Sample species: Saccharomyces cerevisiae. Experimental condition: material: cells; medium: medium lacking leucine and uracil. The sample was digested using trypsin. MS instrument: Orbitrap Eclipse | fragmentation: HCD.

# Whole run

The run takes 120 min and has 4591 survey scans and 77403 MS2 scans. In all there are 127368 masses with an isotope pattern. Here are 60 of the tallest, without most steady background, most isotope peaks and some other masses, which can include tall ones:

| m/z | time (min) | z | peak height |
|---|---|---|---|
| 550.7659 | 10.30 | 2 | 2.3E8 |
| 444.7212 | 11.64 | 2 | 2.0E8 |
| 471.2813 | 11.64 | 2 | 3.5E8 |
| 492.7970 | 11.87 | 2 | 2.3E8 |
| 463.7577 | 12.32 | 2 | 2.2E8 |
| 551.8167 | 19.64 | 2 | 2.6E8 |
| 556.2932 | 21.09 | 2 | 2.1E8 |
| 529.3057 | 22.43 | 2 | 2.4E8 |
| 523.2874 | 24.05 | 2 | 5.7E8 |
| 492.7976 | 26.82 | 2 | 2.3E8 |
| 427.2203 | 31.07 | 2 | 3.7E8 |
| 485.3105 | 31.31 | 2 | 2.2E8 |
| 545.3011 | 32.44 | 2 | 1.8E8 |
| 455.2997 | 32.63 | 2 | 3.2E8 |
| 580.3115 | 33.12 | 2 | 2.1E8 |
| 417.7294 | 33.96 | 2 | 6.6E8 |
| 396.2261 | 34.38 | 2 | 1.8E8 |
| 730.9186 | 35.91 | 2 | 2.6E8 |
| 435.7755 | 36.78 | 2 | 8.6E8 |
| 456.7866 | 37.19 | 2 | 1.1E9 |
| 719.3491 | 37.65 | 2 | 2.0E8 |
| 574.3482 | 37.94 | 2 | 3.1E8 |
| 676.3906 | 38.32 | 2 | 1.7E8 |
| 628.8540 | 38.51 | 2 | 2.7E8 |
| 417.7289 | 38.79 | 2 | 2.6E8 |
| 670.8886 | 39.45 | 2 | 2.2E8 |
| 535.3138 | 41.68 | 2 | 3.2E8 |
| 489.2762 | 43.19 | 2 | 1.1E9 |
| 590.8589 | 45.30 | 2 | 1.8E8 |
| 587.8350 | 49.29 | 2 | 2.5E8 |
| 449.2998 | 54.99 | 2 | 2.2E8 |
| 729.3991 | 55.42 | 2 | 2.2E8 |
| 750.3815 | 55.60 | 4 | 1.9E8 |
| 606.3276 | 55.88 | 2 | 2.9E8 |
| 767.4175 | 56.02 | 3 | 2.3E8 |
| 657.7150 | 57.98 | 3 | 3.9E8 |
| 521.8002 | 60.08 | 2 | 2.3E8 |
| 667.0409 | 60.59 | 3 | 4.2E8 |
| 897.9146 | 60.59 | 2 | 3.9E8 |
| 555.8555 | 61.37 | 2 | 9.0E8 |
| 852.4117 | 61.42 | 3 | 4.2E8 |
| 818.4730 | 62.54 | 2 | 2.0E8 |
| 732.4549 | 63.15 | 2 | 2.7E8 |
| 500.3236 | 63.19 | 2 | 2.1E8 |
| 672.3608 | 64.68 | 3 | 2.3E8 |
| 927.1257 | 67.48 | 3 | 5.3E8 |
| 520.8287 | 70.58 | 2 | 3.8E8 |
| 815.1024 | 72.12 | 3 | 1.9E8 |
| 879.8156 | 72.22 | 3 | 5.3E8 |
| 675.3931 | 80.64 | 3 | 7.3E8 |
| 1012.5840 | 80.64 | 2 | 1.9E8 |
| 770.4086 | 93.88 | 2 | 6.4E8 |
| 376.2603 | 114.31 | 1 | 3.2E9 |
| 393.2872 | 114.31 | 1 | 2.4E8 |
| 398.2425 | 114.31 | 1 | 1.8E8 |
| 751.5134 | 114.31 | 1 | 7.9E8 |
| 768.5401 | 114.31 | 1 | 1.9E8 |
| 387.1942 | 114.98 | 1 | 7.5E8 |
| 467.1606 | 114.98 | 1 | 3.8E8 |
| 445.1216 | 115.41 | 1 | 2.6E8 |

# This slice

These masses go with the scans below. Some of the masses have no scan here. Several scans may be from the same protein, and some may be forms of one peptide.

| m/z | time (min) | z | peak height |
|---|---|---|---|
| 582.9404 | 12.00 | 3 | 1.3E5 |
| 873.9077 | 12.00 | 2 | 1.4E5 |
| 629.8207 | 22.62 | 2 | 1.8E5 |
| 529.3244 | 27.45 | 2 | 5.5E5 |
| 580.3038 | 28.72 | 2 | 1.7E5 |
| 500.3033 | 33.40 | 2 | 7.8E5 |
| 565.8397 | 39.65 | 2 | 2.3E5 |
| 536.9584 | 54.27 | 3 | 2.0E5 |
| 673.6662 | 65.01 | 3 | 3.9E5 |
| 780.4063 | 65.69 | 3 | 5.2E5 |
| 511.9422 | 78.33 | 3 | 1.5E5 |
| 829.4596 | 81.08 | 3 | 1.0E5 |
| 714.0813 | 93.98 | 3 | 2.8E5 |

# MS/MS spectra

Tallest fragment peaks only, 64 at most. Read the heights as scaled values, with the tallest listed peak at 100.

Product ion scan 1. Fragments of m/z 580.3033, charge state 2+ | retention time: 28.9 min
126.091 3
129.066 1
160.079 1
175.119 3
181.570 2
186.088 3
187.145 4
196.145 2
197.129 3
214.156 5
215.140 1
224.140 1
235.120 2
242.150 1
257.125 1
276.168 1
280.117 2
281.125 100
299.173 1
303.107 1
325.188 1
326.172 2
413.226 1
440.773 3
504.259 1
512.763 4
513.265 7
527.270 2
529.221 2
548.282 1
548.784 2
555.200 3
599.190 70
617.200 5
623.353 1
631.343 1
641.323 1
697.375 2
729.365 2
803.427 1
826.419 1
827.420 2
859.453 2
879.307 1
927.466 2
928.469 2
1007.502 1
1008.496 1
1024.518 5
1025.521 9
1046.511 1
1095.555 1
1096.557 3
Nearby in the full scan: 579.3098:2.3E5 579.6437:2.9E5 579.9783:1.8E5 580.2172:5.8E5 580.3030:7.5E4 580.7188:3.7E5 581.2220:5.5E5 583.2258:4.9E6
Peak labels: y1 (175.119), y6 (803.427), y9 (1046.511), immonium K(ac)-NH3 (126.091)
Putative IDs:
#1 LDGATK(+42.01)IEDR, probability 0.90

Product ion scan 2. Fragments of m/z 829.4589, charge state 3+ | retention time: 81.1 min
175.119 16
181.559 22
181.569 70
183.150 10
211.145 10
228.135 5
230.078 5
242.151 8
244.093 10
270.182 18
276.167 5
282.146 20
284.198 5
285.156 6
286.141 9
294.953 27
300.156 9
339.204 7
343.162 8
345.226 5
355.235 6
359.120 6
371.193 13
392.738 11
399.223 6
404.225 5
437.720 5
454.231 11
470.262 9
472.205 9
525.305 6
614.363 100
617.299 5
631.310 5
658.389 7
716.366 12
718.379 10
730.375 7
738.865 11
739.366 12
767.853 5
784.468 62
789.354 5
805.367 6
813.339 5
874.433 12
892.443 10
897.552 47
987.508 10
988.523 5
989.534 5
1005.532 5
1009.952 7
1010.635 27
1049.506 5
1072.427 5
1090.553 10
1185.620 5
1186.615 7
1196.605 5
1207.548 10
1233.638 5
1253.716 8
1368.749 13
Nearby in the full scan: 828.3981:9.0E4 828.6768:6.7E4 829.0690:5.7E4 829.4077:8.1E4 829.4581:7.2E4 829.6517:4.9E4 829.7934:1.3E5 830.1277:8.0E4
Peak labels: y1 (175.119), y2 (276.167), y3 (404.225), y5 (614.363), y6 (784.468), y6++ (392.738), y7 (897.552), y8 (1010.635), y10 (1253.716), y11 (1368.749), b2 (270.182), b5 (718.379), b7 (892.443), b8 (1005.532), b10 (1233.638), b12++ (738.865), b7-H2O (874.433), b7-H2O++ (437.720), b8-H2O (987.508), PL-CO internal (183.150), PL internal (211.145), DN internal (230.078), LQ internal (242.151), NE internal (244.093), IK(+42.01) internal (284.198), DK(+42.01) internal (286.141), PLQ internal (339.204), IDN internal (343.162), DNE internal (359.120), NELI internal (470.262), IDNE internal (472.205), b12++ M+1 (739.366)
Putative IDs:
#1 VK(+42.01)YDK(+42.01)SSIIDNELIK(+42.01)PLQTR, probability 0.85

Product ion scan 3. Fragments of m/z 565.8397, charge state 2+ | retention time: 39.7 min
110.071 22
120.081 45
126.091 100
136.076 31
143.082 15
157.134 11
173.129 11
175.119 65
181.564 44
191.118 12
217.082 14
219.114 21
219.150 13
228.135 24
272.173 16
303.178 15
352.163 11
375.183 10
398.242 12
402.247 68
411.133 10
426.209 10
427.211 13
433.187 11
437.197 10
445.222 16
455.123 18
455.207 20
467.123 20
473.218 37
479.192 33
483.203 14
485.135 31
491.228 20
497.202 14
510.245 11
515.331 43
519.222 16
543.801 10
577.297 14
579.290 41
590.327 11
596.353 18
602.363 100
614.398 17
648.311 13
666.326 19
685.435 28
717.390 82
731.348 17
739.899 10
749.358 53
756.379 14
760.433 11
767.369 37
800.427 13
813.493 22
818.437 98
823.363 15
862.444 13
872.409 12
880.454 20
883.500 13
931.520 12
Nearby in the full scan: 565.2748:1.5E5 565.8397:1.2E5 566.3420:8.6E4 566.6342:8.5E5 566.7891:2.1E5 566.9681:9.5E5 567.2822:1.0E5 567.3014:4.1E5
Peak labels: y1 (175.119), y3 (515.331), y4 (614.398), y5 (685.435), y6 (813.493), b2 (219.114), a2 (191.118), immonium F (120.081), immonium K(ac)-NH3 (126.091)
Putative IDs:
#1 FAVQAVK(+42.01)K(+42.01)R, probability 0.90

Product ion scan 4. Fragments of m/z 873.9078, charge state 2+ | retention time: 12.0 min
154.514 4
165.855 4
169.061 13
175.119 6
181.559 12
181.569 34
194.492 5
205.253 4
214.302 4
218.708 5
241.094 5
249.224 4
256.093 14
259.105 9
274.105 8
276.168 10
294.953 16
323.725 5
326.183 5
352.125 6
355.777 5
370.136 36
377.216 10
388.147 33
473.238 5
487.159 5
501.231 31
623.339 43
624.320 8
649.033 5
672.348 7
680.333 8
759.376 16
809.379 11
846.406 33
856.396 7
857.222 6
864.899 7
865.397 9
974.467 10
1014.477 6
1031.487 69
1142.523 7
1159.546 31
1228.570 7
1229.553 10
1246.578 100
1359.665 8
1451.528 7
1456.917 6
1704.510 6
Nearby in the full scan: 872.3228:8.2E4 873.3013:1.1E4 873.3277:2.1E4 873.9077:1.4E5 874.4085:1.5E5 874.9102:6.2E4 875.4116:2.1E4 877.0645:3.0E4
Peak labels: y1 (175.119), y2 (276.168), y3 (377.216), y6 (672.348), y7 (759.376), y8 (846.406), y9 (974.467), y10 (1031.487), y11 (1159.546), y12 (1246.578), y13 (1359.665), y13++ (680.333), y16++ (809.379), b3 (274.105), b4 (388.147), b5 (501.231), y11-NH3 (1142.523), y12-H2O (1228.570), y12-NH3 (1229.553), b2-H2O (169.061), b3-H2O (256.093), b4-H2O (370.136), a5 (473.238), precursor-H2O++ (864.899), precursor-NH3++ (865.397), GSN-H2O internal (241.094), GSN internal (259.105)
Putative IDs:
#1 (+42.01)-SGSNISQGQSSTGHTTR, probability 0.90

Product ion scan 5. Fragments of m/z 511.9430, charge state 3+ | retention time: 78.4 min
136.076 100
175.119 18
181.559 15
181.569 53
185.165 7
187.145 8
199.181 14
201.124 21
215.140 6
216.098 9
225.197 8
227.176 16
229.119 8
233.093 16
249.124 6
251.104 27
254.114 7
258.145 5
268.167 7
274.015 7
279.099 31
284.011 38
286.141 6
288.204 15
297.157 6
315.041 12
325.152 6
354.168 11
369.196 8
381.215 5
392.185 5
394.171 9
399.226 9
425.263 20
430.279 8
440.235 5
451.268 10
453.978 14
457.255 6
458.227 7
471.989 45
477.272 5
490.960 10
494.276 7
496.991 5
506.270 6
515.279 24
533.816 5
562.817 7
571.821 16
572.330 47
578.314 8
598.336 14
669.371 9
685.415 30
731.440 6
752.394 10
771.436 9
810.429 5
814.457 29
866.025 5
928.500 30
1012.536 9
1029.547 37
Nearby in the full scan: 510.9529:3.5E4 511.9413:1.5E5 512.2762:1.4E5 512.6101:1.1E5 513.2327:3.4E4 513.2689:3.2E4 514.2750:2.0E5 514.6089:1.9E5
Peak labels: y1 (175.119), y2 (288.204), y3 (425.263), y4 (572.330), y5 (685.415), y6 (814.457), y7 (928.500), y8 (1029.547), y8++ (515.279), y9++ (571.821), b2 (279.099), b3 (392.185), y9-H2O++ (562.817), a2 (251.104), precursor-NH3+++ (506.270), LT-CO internal (187.145), LL-CO internal (199.181), DL-CO internal (201.124), LT internal (215.140), TN internal (216.098), LL internal (227.176), DL internal (229.119), LTNE internal (458.227), immonium Y (136.076)
Putative IDs:
#1 YDLLTNELFHLR, probability 0.99

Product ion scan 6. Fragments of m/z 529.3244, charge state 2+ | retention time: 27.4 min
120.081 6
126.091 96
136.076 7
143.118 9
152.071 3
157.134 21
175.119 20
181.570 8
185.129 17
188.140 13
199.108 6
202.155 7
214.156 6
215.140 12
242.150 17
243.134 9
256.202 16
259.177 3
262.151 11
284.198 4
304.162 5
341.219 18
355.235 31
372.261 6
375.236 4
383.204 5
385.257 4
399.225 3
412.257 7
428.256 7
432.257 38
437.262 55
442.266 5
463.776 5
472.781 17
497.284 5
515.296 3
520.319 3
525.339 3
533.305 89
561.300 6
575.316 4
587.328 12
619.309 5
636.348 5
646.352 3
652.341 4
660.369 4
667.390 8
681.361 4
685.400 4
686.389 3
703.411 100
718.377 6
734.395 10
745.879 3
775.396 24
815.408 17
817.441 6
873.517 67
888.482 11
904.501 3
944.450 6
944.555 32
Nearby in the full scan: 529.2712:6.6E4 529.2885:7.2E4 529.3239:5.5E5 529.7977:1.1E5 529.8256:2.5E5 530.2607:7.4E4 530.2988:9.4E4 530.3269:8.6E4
Peak labels: y1 (175.119), y2 (262.151), y3 (375.236), y4 (432.257), y5 (533.305), y6 (703.411), y7 (873.517), y7++ (437.262), y8 (944.555), y8++ (472.781), b2 (185.129), b3 (355.235), b4 (525.339), b8++ (442.266), y5-H2O (515.296), y6-H2O (685.400), y6-NH3 (686.389), y7-H2O++ (428.256), y8-H2O++ (463.776), a2 (157.134), precursor-H2O++ (520.319), AK(+42.01)-CO internal (214.156), AK(+42.01) internal (242.150), K(+42.01)K(+42.01) internal (341.219), AK(+42.01)K(+42.01) internal (412.257), immonium K(ac)-NH3 (126.091), immonium K(ac) (143.118)
Putative IDs:
#1 LAK(+42.01)K(+42.01)TGLSR, probability 0.90

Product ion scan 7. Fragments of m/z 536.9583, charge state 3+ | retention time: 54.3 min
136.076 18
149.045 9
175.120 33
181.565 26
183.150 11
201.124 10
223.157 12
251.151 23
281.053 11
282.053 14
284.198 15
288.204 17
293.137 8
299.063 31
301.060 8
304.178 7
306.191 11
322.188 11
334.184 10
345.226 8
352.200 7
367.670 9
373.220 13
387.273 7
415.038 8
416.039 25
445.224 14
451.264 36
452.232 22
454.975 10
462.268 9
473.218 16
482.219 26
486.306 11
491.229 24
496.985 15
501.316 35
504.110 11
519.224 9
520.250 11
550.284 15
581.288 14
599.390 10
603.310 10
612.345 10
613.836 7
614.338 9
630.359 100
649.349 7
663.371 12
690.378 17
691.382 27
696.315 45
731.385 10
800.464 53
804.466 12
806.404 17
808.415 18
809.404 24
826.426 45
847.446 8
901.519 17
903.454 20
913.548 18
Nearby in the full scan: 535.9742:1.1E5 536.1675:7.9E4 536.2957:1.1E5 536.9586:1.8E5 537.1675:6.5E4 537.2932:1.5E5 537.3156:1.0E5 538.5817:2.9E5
Peak labels: y1 (175.120), y2 (288.204), y3 (387.273), y4 (501.316), y5 (630.359), y6 (800.464), y7 (913.548), b2 (251.151), b3 (322.188), b4 (482.219), b5 (581.288), b6 (696.315), b7 (809.404), y5-H2O (612.345), b3-H2O (304.178), a2 (223.157)
Putative IDs:
#1 HLAC(+57.02)VDLK(+42.01)ENVLR, probability 0.99

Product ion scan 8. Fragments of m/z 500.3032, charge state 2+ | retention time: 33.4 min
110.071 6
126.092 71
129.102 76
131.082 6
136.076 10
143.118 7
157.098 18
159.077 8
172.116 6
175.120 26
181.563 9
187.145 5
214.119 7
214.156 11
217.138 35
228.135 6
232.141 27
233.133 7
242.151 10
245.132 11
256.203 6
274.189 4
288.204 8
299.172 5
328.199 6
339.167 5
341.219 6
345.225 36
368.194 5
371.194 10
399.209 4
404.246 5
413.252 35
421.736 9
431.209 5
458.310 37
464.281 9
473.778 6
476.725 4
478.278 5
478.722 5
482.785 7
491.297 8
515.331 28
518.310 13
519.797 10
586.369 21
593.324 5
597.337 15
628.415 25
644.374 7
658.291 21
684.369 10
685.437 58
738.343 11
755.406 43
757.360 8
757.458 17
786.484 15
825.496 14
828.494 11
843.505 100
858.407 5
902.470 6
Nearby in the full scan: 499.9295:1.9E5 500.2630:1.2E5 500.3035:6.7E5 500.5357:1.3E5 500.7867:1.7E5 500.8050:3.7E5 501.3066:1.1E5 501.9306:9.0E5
Peak labels: y1 (175.120), y2 (232.141), y3 (345.225), y4 (458.310), y5 (628.415), y6 (685.437), y7 (786.484), y8 (843.505), b2 (157.098), b3 (214.119), y3-NH3 (328.199), a2 (129.102), precursor-H2O++ (491.297), GT-CO internal (131.082), GT internal (159.077), GK(+42.01) internal (228.135), GK(+42.01)I internal (341.219), immonium K(ac)-NH3 (126.092), immonium K(ac) (143.118)
Putative IDs:
#1 GVGTGK(+42.01)IIGR, probability 0.99

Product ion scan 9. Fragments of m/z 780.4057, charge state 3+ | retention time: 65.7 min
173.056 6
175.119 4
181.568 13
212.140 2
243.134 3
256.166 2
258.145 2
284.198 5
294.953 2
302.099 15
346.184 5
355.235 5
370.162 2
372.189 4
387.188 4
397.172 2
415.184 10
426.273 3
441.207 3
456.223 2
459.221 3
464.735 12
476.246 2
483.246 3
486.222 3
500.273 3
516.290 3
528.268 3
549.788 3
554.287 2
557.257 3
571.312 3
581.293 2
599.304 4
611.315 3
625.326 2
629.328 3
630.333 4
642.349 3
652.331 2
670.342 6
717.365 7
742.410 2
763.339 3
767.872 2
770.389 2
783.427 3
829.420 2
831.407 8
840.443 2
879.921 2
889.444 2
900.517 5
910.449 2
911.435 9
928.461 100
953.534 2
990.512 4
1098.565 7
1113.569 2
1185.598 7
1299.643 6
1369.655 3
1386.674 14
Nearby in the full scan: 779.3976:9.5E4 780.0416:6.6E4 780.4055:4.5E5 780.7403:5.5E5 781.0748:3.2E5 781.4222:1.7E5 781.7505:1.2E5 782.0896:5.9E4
Peak labels: y1 (175.119), y3 (346.184), y4 (516.290), y5 (630.333), y6 (717.365), y7 (831.407), y8 (928.461), y8++ (464.735), y9 (1098.565), y9++ (549.788), y10 (1185.598), y11 (1299.643), y12 (1386.674), b2 (173.056), b3 (302.099), b4 (415.184), b5 (528.268), b6 (599.304), b7 (670.342), b8 (783.427), b9 (953.534), y8-H2O (910.449), y8-NH3 (911.435), y8-NH3++ (456.223), y12-NH3 (1369.655), b4-H2O (397.172), b6-H2O (581.293), b7-H2O (652.331), a4 (387.188), a5 (500.273), a6 (571.312), a7 (642.349), EL internal (243.134), LAA internal (256.166), K(+42.01)S internal (258.145), LK(+42.01) internal (284.198), ALK(+42.01) internal (355.235), K(+42.01)SN internal (372.189), AALK(+42.01) internal (426.273), K(+42.01)SNS internal (459.221)
Putative IDs:
#1 GDELLAALK(+42.01)SNSK(+42.01)PNSNK(+42.01)GNR, probability 0.90

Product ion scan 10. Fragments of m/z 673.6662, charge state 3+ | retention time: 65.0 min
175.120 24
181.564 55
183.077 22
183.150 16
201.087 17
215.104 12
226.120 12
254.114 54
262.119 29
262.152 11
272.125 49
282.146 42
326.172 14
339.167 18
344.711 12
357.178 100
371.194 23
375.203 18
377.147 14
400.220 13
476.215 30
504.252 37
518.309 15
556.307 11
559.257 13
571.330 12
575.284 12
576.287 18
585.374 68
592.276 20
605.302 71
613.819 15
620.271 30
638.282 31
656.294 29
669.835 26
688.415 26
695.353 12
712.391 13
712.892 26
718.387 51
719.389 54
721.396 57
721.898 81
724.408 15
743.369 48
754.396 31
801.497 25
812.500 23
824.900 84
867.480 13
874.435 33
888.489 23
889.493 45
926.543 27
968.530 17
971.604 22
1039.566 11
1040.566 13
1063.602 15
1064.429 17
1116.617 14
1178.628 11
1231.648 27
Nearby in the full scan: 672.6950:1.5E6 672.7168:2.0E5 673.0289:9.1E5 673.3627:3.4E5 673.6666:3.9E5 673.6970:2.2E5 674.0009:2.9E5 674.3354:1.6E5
Peak labels: y1 (175.120), y2 (262.152), y5 (585.374), y7 (812.500), y8 (926.543), y9 (1063.602), y10 (1178.628), y11++ (669.835), y12++ (743.369), y13++ (824.900), y14++ (874.435), b2 (201.087), b3 (272.125), b4 (371.194), b2-H2O (183.077), b3-H2O (254.114)
Putative IDs:
#1 (+42.01)-ASAVYFC(+57.02)DHNGK(+42.01)PLLSR, probability 0.99

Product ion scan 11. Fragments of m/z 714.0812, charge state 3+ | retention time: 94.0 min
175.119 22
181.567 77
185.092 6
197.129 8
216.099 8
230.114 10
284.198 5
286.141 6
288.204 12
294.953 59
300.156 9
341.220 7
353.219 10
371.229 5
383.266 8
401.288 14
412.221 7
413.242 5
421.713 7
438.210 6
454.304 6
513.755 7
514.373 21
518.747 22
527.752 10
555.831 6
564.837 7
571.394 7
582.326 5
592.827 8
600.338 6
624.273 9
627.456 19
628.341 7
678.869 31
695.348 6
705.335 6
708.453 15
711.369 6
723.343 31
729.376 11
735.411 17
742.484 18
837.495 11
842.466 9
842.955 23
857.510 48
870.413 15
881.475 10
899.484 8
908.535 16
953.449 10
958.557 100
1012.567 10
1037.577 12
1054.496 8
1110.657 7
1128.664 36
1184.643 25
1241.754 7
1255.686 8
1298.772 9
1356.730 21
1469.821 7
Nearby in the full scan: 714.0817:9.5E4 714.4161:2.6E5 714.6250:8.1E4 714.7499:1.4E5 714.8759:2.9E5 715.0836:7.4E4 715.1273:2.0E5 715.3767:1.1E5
Peak labels: y1 (175.119), y2 (288.204), y3 (401.288), y4 (514.373), y5 (627.456), y6 (742.484), y7 (857.510), y8 (958.557), y9 (1128.664), y9++ (564.837), y10 (1241.754), y11 (1298.772), b2 (230.114), b5 (600.338), b6 (729.376), b7 (842.466), b8 (899.484), b9 (1012.567), y9-H2O (1110.657), y9-H2O++ (555.831), b4-H2O (412.221), b5-H2O (582.326), b6-H2O (711.369), b8-H2O (881.475), QS internal (216.099), LK(+42.01) internal (284.198), K(+42.01)E internal (300.156), GLK(+42.01) internal (341.220), SLK(+42.01)-H2O internal (353.219), SLK(+42.01) internal (371.229), LK(+42.01)E internal (413.242), LGLK(+42.01) internal (454.304)
Putative IDs:
#1 TQSLK(+42.01)ELGLK(+42.01)TDDLLLIR, probability 0.90

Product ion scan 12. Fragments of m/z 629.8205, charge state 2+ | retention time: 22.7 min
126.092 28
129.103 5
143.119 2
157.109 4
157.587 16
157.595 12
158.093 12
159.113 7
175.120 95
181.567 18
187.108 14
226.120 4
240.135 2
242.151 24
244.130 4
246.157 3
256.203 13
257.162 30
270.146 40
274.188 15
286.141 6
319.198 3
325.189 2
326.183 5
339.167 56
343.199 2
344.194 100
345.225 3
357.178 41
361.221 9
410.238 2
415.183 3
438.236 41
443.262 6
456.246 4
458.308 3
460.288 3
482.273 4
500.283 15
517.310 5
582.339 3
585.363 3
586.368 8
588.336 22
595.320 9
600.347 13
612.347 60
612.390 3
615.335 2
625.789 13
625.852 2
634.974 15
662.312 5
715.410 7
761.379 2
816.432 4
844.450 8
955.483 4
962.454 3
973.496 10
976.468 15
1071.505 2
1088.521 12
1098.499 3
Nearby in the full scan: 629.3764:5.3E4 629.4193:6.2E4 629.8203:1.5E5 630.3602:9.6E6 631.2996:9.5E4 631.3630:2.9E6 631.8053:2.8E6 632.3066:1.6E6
Peak labels: y1 (175.120), y2 (345.225), y3 (458.308), y4 (586.368), y5 (715.410), y6 (844.450), y7 (973.496), y8 (1088.521), b2 (286.141), b3 (415.183), y1-H2O (157.109), y1-NH3 (158.093), y7-H2O (955.483), y8-NH3 (1071.505), a1 (143.119), immonium K(ac)-NH3 (126.092)
Putative IDs:
#1 K(+42.01)DEEEQLK(+42.01)R, probability 0.90

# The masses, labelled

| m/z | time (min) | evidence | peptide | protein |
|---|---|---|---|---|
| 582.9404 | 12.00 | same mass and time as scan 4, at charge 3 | (+42.01)-SGSNISQGQSSTGHTTR | PBP1 |
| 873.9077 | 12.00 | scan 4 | (+42.01)-SGSNISQGQSSTGHTTR | PBP1 |
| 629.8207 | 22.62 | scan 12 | K(+42.01)DEEEQLK(+42.01)R | SWR1 |
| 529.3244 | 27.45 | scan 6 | LAK(+42.01)K(+42.01)TGLSR | DDI1 |
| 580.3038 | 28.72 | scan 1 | LDGATK(+42.01)IEDR | SWR1 |
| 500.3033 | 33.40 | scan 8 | GVGTGK(+42.01)IIGR | DDI1 |
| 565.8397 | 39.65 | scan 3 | FAVQAVK(+42.01)K(+42.01)R | SWR1 |
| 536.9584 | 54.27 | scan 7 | HLAC(+57.02)VDLK(+42.01)ENVLR | DDI1 |
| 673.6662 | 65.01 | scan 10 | (+42.01)-ASAVYFC(+57.02)DHNGK(+42.01)PLLSR | APM1 |
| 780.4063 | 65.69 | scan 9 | GDELLAALK(+42.01)SNSK(+42.01)PNSNK(+42.01)GNR | PBP1 |
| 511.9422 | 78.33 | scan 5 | YDLLTNELFHLR | SWR1 |
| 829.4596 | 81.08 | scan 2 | VK(+42.01)YDK(+42.01)SSIIDNELIK(+42.01)PLQTR | SWR1 |
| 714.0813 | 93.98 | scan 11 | TQSLK(+42.01)ELGLK(+42.01)TDDLLLIR | DDI1 |

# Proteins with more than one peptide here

- Scans 1, 2, 3, 5 and 12: 5 peptides of Helicase SWR1 (SWR1, Q05471). These scans cover residues 27-38, 412-420, 433-441, 1150-1169 and 1292-1301 of its 1514 residues.
- Scans 4 and 9: 2 peptides of PAB1-binding protein 1 (PBP1, P53297). These scans cover residues 299-319 and 451-467 of its 722 residues.
- Scans 6, 7, 8 and 11: 4 peptides of DNA damage-inducible protein 1 (DDI1, P40087). These scans cover residues 57-74, 232-240, 252-261 and 297-309 of its 428 residues.